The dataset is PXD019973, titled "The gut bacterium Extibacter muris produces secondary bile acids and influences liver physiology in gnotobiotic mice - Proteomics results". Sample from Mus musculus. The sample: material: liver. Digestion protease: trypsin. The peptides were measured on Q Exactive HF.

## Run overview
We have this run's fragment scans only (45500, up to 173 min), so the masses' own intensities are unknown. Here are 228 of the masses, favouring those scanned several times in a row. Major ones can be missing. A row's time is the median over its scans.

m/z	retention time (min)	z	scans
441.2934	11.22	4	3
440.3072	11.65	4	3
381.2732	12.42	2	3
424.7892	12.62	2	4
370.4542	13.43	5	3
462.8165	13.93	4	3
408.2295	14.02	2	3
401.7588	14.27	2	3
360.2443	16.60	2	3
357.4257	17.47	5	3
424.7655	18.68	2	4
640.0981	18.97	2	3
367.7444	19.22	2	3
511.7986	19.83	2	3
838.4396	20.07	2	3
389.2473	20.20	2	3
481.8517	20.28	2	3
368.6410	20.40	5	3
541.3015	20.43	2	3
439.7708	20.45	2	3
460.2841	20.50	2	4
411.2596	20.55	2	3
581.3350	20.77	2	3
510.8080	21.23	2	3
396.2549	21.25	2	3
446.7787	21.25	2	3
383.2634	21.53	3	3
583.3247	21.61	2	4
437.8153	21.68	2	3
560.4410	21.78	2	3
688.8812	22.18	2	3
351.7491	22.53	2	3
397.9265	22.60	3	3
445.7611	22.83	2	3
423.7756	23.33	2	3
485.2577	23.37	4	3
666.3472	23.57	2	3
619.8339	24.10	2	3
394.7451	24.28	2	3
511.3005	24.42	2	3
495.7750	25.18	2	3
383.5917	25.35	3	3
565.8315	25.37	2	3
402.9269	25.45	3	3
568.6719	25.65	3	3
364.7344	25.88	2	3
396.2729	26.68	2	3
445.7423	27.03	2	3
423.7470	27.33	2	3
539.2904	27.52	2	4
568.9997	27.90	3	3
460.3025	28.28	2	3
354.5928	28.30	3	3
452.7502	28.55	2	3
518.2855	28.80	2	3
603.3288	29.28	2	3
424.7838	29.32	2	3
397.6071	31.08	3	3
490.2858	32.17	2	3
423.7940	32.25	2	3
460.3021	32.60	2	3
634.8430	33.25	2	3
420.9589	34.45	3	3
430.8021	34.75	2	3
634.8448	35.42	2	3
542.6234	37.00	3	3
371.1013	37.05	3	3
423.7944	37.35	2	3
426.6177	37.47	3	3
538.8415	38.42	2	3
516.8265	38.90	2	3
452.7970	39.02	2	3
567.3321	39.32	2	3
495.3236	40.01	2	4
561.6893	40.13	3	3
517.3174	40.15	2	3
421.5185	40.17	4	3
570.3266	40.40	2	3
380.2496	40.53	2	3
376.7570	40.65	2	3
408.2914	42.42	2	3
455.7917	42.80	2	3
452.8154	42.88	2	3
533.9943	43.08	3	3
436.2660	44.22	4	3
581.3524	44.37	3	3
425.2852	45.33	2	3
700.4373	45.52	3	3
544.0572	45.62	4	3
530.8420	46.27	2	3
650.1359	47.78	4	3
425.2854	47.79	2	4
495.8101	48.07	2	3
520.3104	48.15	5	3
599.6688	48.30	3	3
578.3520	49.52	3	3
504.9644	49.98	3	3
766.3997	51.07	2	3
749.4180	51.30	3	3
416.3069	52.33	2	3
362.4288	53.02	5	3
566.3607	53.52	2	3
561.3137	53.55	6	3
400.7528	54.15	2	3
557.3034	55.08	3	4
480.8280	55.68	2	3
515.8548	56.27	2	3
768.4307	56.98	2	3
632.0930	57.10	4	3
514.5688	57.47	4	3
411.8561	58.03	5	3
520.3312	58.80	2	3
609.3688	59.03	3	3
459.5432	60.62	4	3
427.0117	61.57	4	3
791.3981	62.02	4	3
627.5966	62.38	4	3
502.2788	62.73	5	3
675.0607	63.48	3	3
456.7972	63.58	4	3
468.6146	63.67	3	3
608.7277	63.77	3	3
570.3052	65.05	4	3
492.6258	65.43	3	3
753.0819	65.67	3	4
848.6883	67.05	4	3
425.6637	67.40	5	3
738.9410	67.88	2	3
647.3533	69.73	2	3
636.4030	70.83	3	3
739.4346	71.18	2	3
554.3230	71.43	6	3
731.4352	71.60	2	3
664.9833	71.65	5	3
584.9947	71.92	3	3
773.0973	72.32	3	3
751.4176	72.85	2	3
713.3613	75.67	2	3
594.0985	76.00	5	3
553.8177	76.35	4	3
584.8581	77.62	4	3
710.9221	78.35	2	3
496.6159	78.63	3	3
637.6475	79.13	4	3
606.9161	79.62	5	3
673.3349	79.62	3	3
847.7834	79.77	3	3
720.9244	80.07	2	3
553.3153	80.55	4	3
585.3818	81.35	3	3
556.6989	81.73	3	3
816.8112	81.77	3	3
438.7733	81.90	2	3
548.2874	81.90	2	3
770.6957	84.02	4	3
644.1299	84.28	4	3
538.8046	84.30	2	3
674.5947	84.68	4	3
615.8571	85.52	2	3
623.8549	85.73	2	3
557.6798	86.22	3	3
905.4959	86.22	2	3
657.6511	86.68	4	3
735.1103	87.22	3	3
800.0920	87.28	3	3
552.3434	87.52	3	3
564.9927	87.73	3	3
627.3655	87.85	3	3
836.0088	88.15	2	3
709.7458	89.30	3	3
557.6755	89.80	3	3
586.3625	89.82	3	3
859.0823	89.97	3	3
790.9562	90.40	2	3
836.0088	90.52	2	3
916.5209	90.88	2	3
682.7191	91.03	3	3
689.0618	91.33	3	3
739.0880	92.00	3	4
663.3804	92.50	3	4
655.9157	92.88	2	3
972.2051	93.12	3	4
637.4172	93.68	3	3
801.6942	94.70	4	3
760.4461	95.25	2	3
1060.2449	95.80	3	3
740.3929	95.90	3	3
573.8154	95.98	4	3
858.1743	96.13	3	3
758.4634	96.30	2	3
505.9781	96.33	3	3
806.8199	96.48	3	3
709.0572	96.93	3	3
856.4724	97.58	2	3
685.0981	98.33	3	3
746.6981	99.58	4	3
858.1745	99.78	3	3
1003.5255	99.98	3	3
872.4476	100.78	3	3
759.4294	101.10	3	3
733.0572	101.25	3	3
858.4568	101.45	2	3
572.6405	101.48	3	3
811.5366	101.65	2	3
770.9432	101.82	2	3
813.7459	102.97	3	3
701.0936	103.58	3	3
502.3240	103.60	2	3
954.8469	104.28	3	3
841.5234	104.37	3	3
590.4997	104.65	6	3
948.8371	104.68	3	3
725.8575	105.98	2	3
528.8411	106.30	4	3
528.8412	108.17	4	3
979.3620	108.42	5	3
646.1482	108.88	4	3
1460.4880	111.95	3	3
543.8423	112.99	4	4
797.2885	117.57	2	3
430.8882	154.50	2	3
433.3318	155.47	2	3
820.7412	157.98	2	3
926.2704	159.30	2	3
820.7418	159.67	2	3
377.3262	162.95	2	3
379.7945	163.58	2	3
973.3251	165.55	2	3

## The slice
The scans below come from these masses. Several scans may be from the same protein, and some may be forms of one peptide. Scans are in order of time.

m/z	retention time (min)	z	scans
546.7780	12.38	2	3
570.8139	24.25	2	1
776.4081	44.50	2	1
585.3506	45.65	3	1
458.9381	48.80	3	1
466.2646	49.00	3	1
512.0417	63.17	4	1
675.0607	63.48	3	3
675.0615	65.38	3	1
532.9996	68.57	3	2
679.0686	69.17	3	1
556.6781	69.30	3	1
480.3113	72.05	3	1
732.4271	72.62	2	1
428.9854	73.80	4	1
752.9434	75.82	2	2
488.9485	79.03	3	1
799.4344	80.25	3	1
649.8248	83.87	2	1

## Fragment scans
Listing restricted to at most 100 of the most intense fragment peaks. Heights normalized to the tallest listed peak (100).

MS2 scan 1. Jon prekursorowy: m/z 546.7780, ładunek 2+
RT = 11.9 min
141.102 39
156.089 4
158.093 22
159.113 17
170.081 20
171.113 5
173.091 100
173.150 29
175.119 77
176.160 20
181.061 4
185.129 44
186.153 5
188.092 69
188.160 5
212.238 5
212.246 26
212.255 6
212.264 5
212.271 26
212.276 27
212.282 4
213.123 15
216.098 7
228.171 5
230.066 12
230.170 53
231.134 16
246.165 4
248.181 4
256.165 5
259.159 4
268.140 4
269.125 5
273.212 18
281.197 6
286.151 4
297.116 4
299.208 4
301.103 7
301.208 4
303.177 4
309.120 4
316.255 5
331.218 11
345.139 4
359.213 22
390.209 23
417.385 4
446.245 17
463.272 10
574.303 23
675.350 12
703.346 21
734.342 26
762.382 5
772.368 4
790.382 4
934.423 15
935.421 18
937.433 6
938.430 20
Proposed sequence: [TMT6plex]-ESQESQR
P(correct): 98%
Not ruled out: none close
Peak annotations:
- y_1, 175.119
- whole tag, 230.170
- y_6, 734.342
- y_3, 390.209
- b_3, 574.303
- y_1-17, 158.093
- b_1, 359.213
- b_4, 703.346
- b_2, 446.245
- a_4, 675.350
- a_1, 331.218
- a_5, 762.382
- b_5-18, 772.368
- b_5, 790.382
- y_2, 303.177
- y_2-17, 286.151
- internal SQE, 345.139

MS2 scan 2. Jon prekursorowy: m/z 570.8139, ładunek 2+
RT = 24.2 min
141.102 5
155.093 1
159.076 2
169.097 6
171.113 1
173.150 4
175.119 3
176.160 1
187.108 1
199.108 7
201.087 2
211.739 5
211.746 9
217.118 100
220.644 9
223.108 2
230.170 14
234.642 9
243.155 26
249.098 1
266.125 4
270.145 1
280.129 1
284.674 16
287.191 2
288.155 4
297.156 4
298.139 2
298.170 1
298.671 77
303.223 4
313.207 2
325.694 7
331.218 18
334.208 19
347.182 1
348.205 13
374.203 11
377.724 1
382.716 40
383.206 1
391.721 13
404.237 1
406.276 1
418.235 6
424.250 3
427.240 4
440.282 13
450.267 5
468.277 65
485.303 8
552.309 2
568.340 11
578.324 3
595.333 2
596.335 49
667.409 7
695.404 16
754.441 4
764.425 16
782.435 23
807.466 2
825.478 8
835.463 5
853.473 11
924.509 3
Proposed sequence: [TMT6plex]-THQVSAAPT
P(correct): 99%
Not ruled out: none close
Peak annotations:
- y_2, 217.118
- b_2, 468.277
- b_3, 596.335
- b_5-18(2+), 382.716
- b_5, 782.435
- b_1, 331.218
- b_5-18, 764.425
- b_4, 695.404
- whole tag, 230.170
- a_2, 440.282
- b_4(2+), 348.205
- b_5(2+), 391.721
- a_3, 568.340
- b_6, 853.473
- a_6, 825.478
- a_4, 667.409
- y_2-18, 199.108
- b_6-18(2+), 418.235
- internal AP, 169.097
- b_6-18, 835.463
- internal AP-28, 141.102
- b_2-18, 450.267
- a_5, 754.441
- a_1, 303.223
- b_6(2+), 427.240
- internal HQ, 266.125
- y_3, 288.155
- b_3-18, 578.324
- b_7, 924.509
- internal SA, 159.076
- y_3-18, 270.145
- b_5-17(2+), 383.206
- internal VS, 187.108

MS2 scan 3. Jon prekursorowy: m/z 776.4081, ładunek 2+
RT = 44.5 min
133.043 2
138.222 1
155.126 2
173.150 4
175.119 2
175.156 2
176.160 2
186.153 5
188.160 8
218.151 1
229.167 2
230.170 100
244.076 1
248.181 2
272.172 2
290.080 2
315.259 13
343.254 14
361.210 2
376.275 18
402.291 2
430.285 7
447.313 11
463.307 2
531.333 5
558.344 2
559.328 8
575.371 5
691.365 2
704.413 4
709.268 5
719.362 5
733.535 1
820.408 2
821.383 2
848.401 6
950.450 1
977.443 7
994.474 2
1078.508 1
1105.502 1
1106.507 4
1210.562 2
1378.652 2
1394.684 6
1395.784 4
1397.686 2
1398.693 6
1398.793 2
Proposed sequence: [TMT6plex]-LSEC[Carbamidomethyl]EEQAK[TMT6plex]
P(correct): 99%
Not ruled out: none close
Peak annotations:
- whole tag, 230.170
- y_1, 376.275
- b_1, 343.254
- a_1, 315.259
- y_2, 447.313
- b_3, 559.328
- b_2, 430.285
- b_6, 977.443
- b_5, 848.401
- b_4, 719.362
- a_3, 531.333
- y_3, 575.371
- y_4, 704.413
- a_2, 402.291
- a_4, 691.365
- a_5, 820.408
- y_3-17, 558.344
- imm C(cam), 133.043
- b_7, 1105.502

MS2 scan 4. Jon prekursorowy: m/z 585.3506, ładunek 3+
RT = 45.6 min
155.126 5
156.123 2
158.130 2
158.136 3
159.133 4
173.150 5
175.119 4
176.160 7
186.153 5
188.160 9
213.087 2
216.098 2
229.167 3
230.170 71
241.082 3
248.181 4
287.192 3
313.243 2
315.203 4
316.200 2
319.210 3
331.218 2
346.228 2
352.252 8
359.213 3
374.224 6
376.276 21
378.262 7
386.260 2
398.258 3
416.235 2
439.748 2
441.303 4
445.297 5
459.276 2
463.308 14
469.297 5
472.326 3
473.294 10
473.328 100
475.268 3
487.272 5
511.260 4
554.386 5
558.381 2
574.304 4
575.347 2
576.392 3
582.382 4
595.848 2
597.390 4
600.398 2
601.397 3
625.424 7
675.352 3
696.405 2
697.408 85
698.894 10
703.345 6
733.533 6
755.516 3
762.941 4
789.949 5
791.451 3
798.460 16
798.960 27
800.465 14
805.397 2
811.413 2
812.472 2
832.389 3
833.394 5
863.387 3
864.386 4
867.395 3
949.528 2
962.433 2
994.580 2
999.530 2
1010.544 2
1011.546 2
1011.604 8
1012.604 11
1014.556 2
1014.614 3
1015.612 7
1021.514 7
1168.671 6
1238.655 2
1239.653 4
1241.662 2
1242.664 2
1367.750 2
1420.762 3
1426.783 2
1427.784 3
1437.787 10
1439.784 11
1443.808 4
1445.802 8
Proposed sequence: [TMT6plex]-GSVLPNSDK[TMT6plex]K[TMT6plex], carrying a sodium ion in place of a proton (+21.982 Da) at an undetermined site
P(correct): 40%
Not ruled out: none close
Peak annotations:
- whole tag, 230.170
- y_1, 376.276
- b_3, 473.294
- b_8, 1021.514
- y_2, 733.533
- b_2, 374.224
- y_6, 1168.671
- a_3, 445.297
- b_1, 287.192
- a_2, 346.228

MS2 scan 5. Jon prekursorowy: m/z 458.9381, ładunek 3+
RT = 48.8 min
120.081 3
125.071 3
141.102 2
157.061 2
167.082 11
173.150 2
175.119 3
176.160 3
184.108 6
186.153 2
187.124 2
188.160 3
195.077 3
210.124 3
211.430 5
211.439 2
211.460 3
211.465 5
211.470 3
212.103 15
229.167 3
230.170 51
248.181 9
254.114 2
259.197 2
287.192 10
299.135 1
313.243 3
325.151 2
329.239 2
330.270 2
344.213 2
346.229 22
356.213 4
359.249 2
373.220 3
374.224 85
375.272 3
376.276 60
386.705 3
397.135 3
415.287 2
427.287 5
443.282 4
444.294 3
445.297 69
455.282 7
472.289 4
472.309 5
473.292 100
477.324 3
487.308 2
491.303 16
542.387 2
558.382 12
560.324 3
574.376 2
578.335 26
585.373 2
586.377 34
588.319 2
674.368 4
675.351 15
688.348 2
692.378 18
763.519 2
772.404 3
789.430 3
Proposed sequence: [TMT6plex]-GSVLPNSDK[TMT6plex]
P(correct): 99%
Not ruled out: none close
Peak annotations:
- b_3, 473.292
- b_2, 374.224
- a_3, 445.297
- y_1, 376.276
- whole tag, 230.170
- b_4, 586.377
- y_3, 578.335
- a_2, 346.229
- y_4, 692.378
- y_2, 491.303
- y_4-17, 675.351
- internal PN, 212.103
- a_4, 558.382
- b_1, 287.192
- b_3-18, 455.282
- internal PN-28, 184.108
- b_2-18, 356.213
- y_4-18, 674.368
- y_5, 789.430
- y_5-17, 772.404
- y_3-18, 560.324
- y_5-17(2+), 386.705
- y_1-17, 359.249
- a_1, 259.197
- internal PNS, 299.135

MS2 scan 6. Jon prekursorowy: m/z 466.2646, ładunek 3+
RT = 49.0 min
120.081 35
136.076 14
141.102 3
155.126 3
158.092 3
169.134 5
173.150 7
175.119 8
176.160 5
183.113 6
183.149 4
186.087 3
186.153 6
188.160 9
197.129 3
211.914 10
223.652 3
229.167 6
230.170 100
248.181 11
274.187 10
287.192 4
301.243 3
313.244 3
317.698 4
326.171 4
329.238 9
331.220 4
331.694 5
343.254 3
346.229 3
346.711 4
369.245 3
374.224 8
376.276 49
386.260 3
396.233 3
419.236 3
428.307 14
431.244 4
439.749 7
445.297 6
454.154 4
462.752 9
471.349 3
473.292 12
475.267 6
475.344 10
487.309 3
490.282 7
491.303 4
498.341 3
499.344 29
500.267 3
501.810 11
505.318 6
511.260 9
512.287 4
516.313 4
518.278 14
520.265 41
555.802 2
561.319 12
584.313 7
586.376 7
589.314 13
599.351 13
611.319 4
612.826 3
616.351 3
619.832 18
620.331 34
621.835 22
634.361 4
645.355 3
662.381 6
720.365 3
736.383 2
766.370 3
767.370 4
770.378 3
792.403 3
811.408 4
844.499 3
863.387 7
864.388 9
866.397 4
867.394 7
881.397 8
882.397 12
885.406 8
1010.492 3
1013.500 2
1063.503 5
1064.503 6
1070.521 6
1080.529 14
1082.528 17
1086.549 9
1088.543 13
Proposed sequence: [TMT6plex]-GSVLPNSDK[TMT6plex] plus a sodium ion in place of a proton (+21.982 Da), site not determined
P(correct): 40%
Not ruled out: none close
Peak annotations:
- whole tag, 230.170
- y_1, 376.276
- b_3, 473.292
- y_6(2+), 462.752
- b_2, 374.224
- b_4, 586.376
- a_3, 445.297
- b_1, 287.192
- y_5, 811.408
- y_7(2+), 512.287
- a_2, 346.229
- y_8(2+), 555.802

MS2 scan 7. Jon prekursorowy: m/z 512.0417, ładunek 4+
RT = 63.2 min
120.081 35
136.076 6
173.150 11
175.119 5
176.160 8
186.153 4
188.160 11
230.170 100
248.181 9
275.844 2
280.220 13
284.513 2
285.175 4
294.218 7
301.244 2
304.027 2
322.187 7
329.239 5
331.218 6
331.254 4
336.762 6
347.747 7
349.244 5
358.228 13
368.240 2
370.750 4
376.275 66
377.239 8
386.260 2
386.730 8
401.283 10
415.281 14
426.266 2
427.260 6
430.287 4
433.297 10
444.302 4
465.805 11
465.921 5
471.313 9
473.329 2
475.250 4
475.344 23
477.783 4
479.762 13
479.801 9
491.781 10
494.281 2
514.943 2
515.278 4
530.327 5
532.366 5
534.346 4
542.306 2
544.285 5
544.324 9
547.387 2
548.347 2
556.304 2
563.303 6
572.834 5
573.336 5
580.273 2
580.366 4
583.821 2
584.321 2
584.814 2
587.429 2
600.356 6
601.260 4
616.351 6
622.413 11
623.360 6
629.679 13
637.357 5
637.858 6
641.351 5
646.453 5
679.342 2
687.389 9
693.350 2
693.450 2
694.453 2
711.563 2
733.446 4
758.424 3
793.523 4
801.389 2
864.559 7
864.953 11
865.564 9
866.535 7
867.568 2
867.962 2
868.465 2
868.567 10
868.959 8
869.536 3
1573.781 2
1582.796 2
Proposed sequence: no reliable match

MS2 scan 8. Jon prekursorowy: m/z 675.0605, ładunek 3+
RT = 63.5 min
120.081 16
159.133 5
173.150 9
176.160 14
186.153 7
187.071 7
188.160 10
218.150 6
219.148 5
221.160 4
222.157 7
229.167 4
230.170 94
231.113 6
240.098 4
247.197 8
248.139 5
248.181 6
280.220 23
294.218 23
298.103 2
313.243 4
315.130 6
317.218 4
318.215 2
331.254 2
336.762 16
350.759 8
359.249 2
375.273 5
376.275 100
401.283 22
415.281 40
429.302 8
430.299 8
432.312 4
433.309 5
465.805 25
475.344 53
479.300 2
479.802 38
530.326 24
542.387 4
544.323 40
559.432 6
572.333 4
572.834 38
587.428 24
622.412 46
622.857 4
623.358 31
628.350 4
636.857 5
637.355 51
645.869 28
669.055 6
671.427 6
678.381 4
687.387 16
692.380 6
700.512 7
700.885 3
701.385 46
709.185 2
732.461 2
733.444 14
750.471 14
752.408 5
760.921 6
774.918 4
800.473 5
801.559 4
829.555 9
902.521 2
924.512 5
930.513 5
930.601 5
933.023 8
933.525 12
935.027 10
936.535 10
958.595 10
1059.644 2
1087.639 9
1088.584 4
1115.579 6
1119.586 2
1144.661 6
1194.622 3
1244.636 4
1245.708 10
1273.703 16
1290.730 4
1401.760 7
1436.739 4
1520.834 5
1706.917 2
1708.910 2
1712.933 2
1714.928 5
Proposed sequence: [TMT6plex]-K[TMT6plex]LEEEGEQFVK[TMT6plex]
P(correct): 99%
Not ruled out: none close
Peak annotations:
- y_1, 376.275
- whole tag, 230.170
- y_2, 475.344
- b_7(2+), 637.355
- b_8(2+), 701.385
- y_3, 622.412
- b_5(2+), 544.323
- b_3(2+), 415.281
- b_4(2+), 479.802
- b_6(2+), 572.834
- b_1, 587.428
- b_1(2+), 294.218
- b_7, 1273.703
- imm F, 120.081
- y_4, 750.471
- y_4-17, 733.444
- b_4, 958.595
- y_6, 936.535
- a_7, 1245.708
- b_3, 829.555
- b_5, 1087.639
- b_2(2+), 350.759
- b_2, 700.512
- b_8, 1401.760
- internal EG, 187.071
- internal GEQ, 315.130
- b_8-18(2+), 692.380
- parent-18(3+), 669.055
- a_1, 559.432
- b_6, 1144.661
- a_4, 930.601
- b_9(2+), 774.918
- a_3, 801.559
- y_10, 1436.739
- b_7-18(2+), 628.350
- y_8, 1194.622
- a_5, 1059.644
- y_1-17, 359.249
- y_4-18, 732.461

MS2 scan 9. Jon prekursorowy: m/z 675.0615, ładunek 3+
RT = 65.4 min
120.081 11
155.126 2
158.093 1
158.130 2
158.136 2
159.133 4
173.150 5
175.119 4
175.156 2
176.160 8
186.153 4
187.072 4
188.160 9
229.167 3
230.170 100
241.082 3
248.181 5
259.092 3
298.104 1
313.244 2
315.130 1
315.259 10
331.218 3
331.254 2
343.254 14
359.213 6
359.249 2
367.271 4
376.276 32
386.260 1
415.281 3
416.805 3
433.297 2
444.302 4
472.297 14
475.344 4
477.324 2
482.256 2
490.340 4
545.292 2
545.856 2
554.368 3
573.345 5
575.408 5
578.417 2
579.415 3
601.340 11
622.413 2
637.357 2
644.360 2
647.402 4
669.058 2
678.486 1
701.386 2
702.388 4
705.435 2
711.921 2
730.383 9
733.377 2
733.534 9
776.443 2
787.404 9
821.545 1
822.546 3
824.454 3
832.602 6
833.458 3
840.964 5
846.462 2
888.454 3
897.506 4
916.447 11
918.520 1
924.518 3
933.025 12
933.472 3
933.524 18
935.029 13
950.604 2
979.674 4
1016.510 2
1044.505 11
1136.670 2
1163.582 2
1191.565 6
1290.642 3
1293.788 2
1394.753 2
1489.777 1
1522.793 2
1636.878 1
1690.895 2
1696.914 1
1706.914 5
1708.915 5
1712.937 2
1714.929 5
Proposed sequence: [TMT6plex]-LEEEGEQFVK[TMT6plex]K[TMT6plex]
P(correct): 99%
Not ruled out: none close
Peak annotations:
- whole tag, 230.170
- y_1, 376.276
- b_1, 343.254
- b_2, 472.297
- imm F, 120.081
- b_3, 601.340
- b_7, 1044.505
- b_6, 916.447
- a_1, 315.259
- b_4, 730.383
- y_2, 733.534
- b_5, 787.404
- b_8, 1191.565
- y_3, 832.602
- y_10(2+), 840.964
- a_3, 573.345
- y_7(2+), 647.402
- a_2, 444.302
- y_2(2+), 367.271
- y_4(2+), 490.340
- y_4, 979.674
- a_4, 702.388
- a_6, 888.454
- y_5(2+), 554.368
- b_9, 1290.642
- b_10(2+), 824.454
- y_3(2+), 416.805
- y_5-17(2+), 545.856
- y_8(2+), 711.921
- y_9(2+), 776.443
- parent-18(3+), 669.058
- a_8, 1163.582
- y_1-17, 359.249
- y_7, 1293.788
- a_7, 1016.510
- internal GEQ, 315.130

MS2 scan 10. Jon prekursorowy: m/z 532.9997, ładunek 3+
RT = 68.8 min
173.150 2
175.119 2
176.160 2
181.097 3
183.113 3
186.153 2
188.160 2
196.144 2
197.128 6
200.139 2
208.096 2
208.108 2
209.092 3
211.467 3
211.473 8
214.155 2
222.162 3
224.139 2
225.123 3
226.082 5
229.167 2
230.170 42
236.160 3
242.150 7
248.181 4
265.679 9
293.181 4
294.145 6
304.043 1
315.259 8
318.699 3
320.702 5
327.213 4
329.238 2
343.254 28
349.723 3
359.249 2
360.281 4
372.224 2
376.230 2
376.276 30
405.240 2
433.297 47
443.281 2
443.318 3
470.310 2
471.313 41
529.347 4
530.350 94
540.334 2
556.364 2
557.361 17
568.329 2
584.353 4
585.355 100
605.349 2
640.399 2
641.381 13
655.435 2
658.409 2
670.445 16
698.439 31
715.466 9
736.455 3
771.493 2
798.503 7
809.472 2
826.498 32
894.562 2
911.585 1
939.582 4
Proposed sequence: [TMT6plex]-LQNLQLQPGK[TMT6plex]
P(correct): 99%
Not ruled out: none close
Peak annotations:
- b_3, 585.355
- y_3, 530.350
- y_2, 433.297
- whole tag, 230.170
- b_2, 471.313
- b_5, 826.498
- b_4, 698.439
- y_1, 376.276
- b_1, 343.254
- a_3, 557.361
- a_4, 670.445
- y_4-17, 641.381
- y_3(2+), 265.679
- a_1, 315.259
- a_5, 798.503
- internal LQ, 242.150
- b_6, 939.582
- a_2, 443.318
- b_5-17, 809.472
- y_8(3+), 376.230
- y_4-18, 640.399
- b_3-17, 568.329
- internal LQ-28, 214.155
- y_4, 658.409
- y_1-17, 359.249
- y_5, 771.493
- a_6, 911.585

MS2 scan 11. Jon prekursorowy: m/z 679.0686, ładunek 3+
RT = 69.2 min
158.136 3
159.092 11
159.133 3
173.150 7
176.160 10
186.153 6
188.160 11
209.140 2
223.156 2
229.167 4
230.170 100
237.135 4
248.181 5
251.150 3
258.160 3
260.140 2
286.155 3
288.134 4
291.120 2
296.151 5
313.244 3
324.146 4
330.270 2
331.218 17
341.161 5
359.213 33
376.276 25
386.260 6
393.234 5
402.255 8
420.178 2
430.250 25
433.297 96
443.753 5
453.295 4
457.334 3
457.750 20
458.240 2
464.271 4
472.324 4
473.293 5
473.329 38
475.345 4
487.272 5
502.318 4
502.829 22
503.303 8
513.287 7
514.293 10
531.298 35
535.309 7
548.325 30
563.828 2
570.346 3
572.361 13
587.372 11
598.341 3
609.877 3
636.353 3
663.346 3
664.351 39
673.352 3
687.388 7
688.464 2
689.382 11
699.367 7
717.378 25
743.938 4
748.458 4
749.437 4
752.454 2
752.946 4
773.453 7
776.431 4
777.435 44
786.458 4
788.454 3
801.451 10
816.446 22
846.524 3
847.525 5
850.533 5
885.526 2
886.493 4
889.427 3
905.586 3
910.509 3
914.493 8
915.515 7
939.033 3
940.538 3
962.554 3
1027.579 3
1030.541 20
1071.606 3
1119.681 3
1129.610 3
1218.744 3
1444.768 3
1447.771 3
Proposed sequence: [TMT6plex]-EATWVVDVK[TMT6plex]N[Deamidated]GK[TMT6plex] with an M+1 precursor
P(correct): 90%
Not ruled out: none close
Peak annotations:
- whole tag, 230.170
- y_2, 433.297
- b_3, 531.298
- b_1, 359.213
- y_3, 548.325
- y_1, 376.276
- b_4, 717.378
- b_2, 430.250
- y_5(2+), 502.829
- b_5, 816.446
- b_7, 1030.541
- a_1, 331.218
- internal DVK[TMT6plex], 572.361
- imm W, 159.092
- a_4, 689.382
- b_10(2+), 801.451
- b_3-18+i, 514.293
- a_2, 402.255
- a_3, 503.303
- b_6, 915.515
- b_4-18, 699.367
- internal DVK[TMT6plex]N[Deamidated], 687.388
- b_3-18, 513.287
- internal K[TMT6plex]N[Deamidated], 473.293
- y_4(2+), 453.295
- internal TW, 288.134
- b_9(2+), 743.938
- internal VK[TMT6plex], 457.334
- b_8, 1129.610
- y_4, 905.586
- y_7, 1218.744
- y_7(2+), 609.877
- internal WV, 286.155
- a_5, 788.454
- internal WV-28, 258.160
- y_6, 1119.681
- internal TW-28, 260.140
- y_9(2+), 752.454
- internal ATWV, 458.240

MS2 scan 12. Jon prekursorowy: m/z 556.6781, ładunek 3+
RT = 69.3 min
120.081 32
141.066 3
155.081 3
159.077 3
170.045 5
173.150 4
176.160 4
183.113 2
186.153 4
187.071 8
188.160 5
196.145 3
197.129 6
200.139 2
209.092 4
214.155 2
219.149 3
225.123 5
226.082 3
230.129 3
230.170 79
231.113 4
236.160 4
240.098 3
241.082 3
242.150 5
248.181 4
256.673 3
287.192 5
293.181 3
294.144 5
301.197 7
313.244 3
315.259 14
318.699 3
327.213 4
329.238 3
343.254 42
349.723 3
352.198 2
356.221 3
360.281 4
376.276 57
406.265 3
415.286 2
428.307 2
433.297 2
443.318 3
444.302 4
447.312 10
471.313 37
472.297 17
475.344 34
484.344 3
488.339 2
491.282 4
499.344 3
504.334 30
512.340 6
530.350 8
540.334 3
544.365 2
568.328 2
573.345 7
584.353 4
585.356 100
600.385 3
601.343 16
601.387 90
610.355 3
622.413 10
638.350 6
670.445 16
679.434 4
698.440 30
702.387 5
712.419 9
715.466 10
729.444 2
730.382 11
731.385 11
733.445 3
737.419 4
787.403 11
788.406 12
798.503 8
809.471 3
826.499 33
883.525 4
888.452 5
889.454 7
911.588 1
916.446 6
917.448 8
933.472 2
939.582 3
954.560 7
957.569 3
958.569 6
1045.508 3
Relative to scan 10, this peptide measures about 71.04 Da heavier. Shared peaks include scan 10's b_1, b_2, b_3, b_4, b_5 and b_6. Shifted by that mass, divided by the ion's charge: scan 10's y_1 to 447.312 (y_2 here), y_2 to 504.334 (y_3 here), y_3 to 601.387 (y_4 here), y_3(2+) to 301.197 (y_4(2+) here), y_4 to 729.444 (y_5 here).
Proposed sequence: [TMT6plex]-LQNLQLQPGK[TMT6plex]A
P(correct): 99%
Not ruled out: none close
Peak annotations:
- b_3, 585.356
- y_4, 601.387
- whole tag, 230.170
- b_1, 343.254
- b_2, 471.313
- b_5, 826.499
- b_4, 698.440
- y_3, 504.334
- a_4, 670.445
- a_1, 315.259
- y_2, 447.312
- y_5-17, 712.419
- a_5, 798.503
- y_4(2+), 301.197
- internal PGK[TMT6plex], 512.340
- internal LQ, 242.150
- a_2, 443.318
- internal PG, 155.081
- b_5-17, 809.471
- b_6, 939.582
- b_3-17, 568.328
- internal GK[TMT6plex], 415.286
- y_5, 729.444
- internal LQ-28, 214.155
- a_6, 911.588

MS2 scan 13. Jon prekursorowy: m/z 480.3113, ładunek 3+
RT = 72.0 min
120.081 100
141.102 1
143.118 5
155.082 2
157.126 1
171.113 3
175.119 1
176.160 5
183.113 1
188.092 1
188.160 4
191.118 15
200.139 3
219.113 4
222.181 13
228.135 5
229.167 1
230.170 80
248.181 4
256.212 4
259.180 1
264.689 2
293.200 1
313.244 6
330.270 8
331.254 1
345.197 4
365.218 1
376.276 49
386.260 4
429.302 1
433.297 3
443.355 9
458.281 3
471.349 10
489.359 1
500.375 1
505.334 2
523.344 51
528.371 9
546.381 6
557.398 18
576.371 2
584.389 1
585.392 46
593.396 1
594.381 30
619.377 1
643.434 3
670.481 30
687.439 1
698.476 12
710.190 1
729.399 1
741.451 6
Proposed sequence: K[TMT6plex]IGGIFAFK[TMT6plex]
P(correct): 85%
Not ruled out: [TMT6plex]-KIGGIFAFK[TMT6plex] 10%
Peak annotations under the best match:
- imm F, 120.081
- whole tag, 230.170
- y_2, 523.344
- y_1, 376.276
- b_4, 585.392
- a_5, 670.481
- y_3, 594.381
- a_4, 557.398
- internal FA-28, 191.118
- b_5, 698.476
- b_2, 471.349
- b_3, 528.371
- a_2, 443.355
- a_1, 330.270
- y_4, 741.451
- internal IGG, 228.135
- internal IG-28, 143.118
- internal FA, 219.113
- internal IG, 171.113
- b_3(2+), 264.689
- y_3-18, 576.371
- y_2-18, 505.334
- a_3, 500.375
- b_4(2+), 293.200

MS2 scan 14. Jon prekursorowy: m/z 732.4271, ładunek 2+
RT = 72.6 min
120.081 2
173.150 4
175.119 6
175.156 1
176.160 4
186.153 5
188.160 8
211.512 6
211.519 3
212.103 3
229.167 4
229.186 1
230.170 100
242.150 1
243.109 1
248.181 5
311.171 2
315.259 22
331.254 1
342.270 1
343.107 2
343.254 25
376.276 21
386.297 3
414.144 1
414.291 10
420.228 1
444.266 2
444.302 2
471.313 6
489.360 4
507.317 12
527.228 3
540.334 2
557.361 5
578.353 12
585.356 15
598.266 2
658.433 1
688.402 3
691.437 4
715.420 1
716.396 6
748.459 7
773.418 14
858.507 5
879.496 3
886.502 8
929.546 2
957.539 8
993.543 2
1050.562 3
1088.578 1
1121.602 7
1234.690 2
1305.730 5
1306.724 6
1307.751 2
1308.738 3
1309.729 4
Proposed sequence: [TMT6plex]-IAGNMGLAMK[TMT6plex]
P(correct): 99%
Not ruled out: none close
Peak annotations:
- whole tag, 230.170
- b_1, 343.254
- a_1, 315.259
- y_1, 376.276
- b_4, 585.356
- b_6, 773.418
- y_3, 578.353
- y_2, 507.317
- b_2, 414.291
- b_7, 886.502
- b_8, 957.539
- y_5, 748.459
- y_9, 1121.602
- b_3, 471.313
- b_5, 716.396
- a_7, 858.507
- a_4, 557.361
- y_4, 691.437
- y_8, 1050.562
- y_6, 879.496
- a_5, 688.402
- a_2, 386.297
- a_8, 929.546
- y_7, 993.543
- internal AGN, 243.109
- b_9, 1088.578
- internal GLA, 242.150

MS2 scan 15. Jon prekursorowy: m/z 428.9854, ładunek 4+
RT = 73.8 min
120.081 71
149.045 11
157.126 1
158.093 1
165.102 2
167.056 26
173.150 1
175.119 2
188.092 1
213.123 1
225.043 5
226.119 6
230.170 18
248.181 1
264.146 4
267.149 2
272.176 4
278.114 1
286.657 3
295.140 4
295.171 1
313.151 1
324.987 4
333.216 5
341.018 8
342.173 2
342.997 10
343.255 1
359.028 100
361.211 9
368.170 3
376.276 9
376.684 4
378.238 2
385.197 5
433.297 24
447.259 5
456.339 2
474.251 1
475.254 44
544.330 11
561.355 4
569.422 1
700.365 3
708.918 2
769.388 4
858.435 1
Proposed sequence: [TMT6plex]-MNPQSAFFQGK[TMT6plex]
P(correct): 99%
Not ruled out: none close
Peak annotations:
- imm F, 120.081
- b_2, 475.254
- y_2, 433.297
- whole tag, 230.170
- y_3-17, 544.330
- y_1, 376.276
- b_1, 361.211
- internal PQ, 226.119
- a_2, 447.259
- a_1, 333.216
- y_3, 561.355
- b_5-18, 769.388
- internal PQS-18, 295.140
- b_4, 700.365
- b_6, 858.435
- internal PQS, 313.151

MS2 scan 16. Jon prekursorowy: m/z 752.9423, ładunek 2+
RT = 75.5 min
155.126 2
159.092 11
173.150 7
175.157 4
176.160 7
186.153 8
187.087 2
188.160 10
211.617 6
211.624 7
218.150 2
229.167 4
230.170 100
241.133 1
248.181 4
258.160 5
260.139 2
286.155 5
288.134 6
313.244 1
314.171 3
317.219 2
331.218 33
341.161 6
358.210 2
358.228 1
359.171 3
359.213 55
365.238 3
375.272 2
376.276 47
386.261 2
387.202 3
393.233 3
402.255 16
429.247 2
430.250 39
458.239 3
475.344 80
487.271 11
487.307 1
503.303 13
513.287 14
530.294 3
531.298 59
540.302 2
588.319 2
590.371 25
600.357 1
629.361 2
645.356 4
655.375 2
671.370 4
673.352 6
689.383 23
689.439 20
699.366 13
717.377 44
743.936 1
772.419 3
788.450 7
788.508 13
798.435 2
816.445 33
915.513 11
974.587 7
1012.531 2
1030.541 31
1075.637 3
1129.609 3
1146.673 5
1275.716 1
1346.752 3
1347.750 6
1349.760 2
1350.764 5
Proposed sequence: [TMT6plex]-EATWVVDVK[TMT6plex]
P(correct): 99%
Not ruled out: none close
Peak annotations:
- whole tag, 230.170
- y_2, 475.344
- b_3, 531.298
- b_1, 359.213
- y_1, 376.276
- b_4, 717.377
- b_2, 430.250
- b_5, 816.445
- a_1, 331.218
- b_7, 1030.541
- y_3, 590.371
- a_4, 689.383
- y_4, 689.439
- a_2, 402.255
- b_3-18, 513.287
- b_4-18, 699.366
- a_3, 503.303
- y_5, 788.508
- imm W, 159.092
- b_6, 915.513
- a_5, 788.450
- y_6, 974.587
- internal TW, 288.134
- internal ATW-18, 341.161
- internal WV-28, 258.160
- y_8, 1146.673
- internal WV, 286.155
- internal TWV, 387.202
- b_8, 1129.609
- internal ATW, 359.171
- y_7, 1075.637
- internal VVD, 314.171
- internal ATWV, 458.239
- internal TW-28, 260.139
- b_7-18, 1012.531
- b_5-18, 798.435
- parent-18(2+), 743.936

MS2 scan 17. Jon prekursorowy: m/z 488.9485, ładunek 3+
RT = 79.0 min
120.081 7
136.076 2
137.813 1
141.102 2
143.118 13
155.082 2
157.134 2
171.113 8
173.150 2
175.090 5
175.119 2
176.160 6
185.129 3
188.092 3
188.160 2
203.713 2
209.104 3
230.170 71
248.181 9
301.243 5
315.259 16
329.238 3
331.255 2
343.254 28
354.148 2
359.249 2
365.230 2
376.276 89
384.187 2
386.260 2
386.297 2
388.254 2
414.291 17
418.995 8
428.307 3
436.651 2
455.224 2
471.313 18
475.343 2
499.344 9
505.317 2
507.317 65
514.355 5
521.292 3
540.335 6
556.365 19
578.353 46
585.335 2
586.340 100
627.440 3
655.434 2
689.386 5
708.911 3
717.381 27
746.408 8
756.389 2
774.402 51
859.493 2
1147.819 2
Against scan 14, the neutral mass is about 0.98 Da heavier. Shared peaks include scan 14's b_1, b_2, b_3, y_1, y_2 and y_3. Shifted by that mass: that scan's b_4 to 586.340, b_5 to 717.381, b_6 to 774.402.
Proposed sequence: [TMT6plex]-IAGN[Deamidated]MGLAMK[TMT6plex]
P(correct): 99%
Not ruled out: none close
Peak annotations:
- b_4, 586.340
- y_1, 376.276
- whole tag, 230.170
- y_2, 507.317
- b_6, 774.402
- y_3, 578.353
- b_1, 343.254
- b_5, 717.381
- b_3, 471.313
- b_2, 414.291
- a_1, 315.259
- internal GL-28, 143.118
- internal GL, 171.113
- a_6, 746.408
- a_5, 689.386
- internal LA, 185.129
- y_1-17, 359.249
- a_2, 386.297
- internal LA-28, 157.134
- b_6-18, 756.389

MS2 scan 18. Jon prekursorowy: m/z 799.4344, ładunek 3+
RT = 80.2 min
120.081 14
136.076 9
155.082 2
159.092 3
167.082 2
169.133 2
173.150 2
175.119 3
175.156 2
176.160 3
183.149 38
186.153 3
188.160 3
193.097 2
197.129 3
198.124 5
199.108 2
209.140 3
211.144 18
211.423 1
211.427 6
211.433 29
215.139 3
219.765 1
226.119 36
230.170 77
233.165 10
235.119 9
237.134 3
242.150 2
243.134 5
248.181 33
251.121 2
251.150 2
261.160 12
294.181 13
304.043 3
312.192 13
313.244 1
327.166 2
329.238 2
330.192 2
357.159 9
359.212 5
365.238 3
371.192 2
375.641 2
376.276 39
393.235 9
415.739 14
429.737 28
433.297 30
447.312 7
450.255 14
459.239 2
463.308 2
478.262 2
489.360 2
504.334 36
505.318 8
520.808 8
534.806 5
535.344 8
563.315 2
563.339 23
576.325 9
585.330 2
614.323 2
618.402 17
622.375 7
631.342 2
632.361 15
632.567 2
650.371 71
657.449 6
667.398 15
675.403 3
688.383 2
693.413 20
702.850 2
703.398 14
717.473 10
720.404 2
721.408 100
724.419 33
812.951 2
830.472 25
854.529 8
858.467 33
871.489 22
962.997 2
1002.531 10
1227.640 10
Proposed sequence: [TMT6plex]-YGLSAHPITPQMFGYAGK[TMT6plex]
P(correct): 99%
Not ruled out: none close
Peak annotations:
- b_5, 721.408
- whole tag, 230.170
- b_4, 650.371
- y_1, 376.276
- internal PI-28, 183.149
- y_3, 504.334
- internal PQ, 226.119
- b_6, 858.467
- y_5, 724.419
- y_2, 433.297
- b_6(2+), 429.737
- a_6, 830.472
- b_3, 563.339
- y_6, 871.489
- a_5, 693.413
- internal PI, 211.144
- y_4, 667.398
- b_4-18, 632.361
- b_5-18, 703.398
- imm F, 120.081
- b_2, 450.255
- internal PIT, 312.192
- internal PIT-18, 294.181
- y_9, 1227.640
- y_7, 1002.531
- imm Y, 136.076
- internal PQM, 357.159
- b_1, 393.235
- internal HP, 235.119
- b_9-18(2+), 576.325
- a_3, 535.344
- a_4, 622.375
- internal PQ-28, 198.124
- b_8(2+), 534.806
- a_1, 365.238
- internal IT, 215.139
- internal IT-18, 197.129
- y_9(2+), 614.323
- b_7(2+), 478.262
- internal TP, 199.108
- b_9(2+), 585.330
- internal TPQ, 327.166

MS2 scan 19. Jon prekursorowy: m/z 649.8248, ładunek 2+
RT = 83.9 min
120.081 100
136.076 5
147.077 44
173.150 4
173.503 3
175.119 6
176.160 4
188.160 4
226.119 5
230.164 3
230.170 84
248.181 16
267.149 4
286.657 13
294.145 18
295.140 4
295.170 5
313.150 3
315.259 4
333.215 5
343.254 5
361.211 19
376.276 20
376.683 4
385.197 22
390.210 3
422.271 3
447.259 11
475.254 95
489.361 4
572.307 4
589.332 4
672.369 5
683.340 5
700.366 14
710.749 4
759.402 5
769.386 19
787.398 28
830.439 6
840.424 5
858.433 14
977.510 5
Against scan 15, the neutral mass is about 414.28 Da lighter. Shared peaks include that scan's b_1, b_2, b_4 and b_6. Shifted by that mass: that scan's y_3 to 147.077 (y_1 here).
Proposed sequence: [TMT6plex]-MNPQSAFFQ
P(correct): 99%
Not ruled out: none close
Peak annotations:
- imm F, 120.081
- b_2, 475.254
- whole tag, 230.170
- y_1, 147.077
- b_5, 787.398
- b_1, 361.211
- b_5-18, 769.386
- y_2, 294.145
- b_4, 700.366
- b_6, 858.433
- a_2, 447.259
- a_6, 830.439
- a_1, 333.215
- internal PQ, 226.119
- b_6-18, 840.424
- b_4-17, 683.340
- a_5, 759.402
- a_4, 672.369
- internal PQS-18, 295.140
- b_3, 572.307
- internal PQS, 313.150

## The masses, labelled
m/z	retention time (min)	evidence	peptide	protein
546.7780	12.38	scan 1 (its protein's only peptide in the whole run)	[TMT6plex]-ESQESQR	Mtif3 (rests on one peptide)
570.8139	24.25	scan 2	[TMT6plex]-THQVSAAPT	Scp2
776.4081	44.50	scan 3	[TMT6plex]-LSEC[Carbamidomethyl]EEQAK[TMT6plex]	Snd1
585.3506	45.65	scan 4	[TMT6plex]-GSVLPNSDK[TMT6plex]K[TMT6plex] plus a sodium ion in place of a proton (+21.982 Da), site not determined (only a guess)	Scp2, if the peptide is right
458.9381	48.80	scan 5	[TMT6plex]-GSVLPNSDK[TMT6plex]	Scp2
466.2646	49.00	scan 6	[TMT6plex]-GSVLPNSDK[TMT6plex], carrying a sodium ion in place of a proton (+21.982 Da) at an undetermined site (only a guess)	Scp2, if the peptide is right
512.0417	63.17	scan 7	unlabelled	-
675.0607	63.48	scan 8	[TMT6plex]-K[TMT6plex]LEEEGEQFVK[TMT6plex]	Scp2
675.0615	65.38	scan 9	[TMT6plex]-LEEEGEQFVK[TMT6plex]K[TMT6plex]	Scp2
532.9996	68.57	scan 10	[TMT6plex]-LQNLQLQPGK[TMT6plex]	Scp2
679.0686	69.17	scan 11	[TMT6plex]-EATWVVDVK[TMT6plex]N[Deamidated]GK[TMT6plex] with an M+1 precursor	Scp2
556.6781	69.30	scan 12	[TMT6plex]-LQNLQLQPGK[TMT6plex]A	Scp2
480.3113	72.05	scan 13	K[TMT6plex]IGGIFAFK[TMT6plex] (site uncertain)	Scp2
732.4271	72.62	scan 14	[TMT6plex]-IAGNMGLAMK[TMT6plex]	Scp2
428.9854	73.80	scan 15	[TMT6plex]-MNPQSAFFQGK[TMT6plex]	Scp2
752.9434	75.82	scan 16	[TMT6plex]-EATWVVDVK[TMT6plex]	Scp2
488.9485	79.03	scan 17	[TMT6plex]-IAGN[Deamidated]MGLAMK[TMT6plex]	Scp2
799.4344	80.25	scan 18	[TMT6plex]-YGLSAHPITPQMFGYAGK[TMT6plex]	Scp2
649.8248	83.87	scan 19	[TMT6plex]-MNPQSAFFQ	Scp2

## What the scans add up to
- Scans 2, 5, 8, 9, 10, 11, 12, 13, 14, 15, 16, 17, 18 and 19: 13 peptides of Sterol carrier protein 2 (Scp2, P32020). These scans cover residues 151-168, 416-424, 443-462, 471-491, 512-522 and 525-545 of its 547 residues. Scans 4 and 6 may belong here too.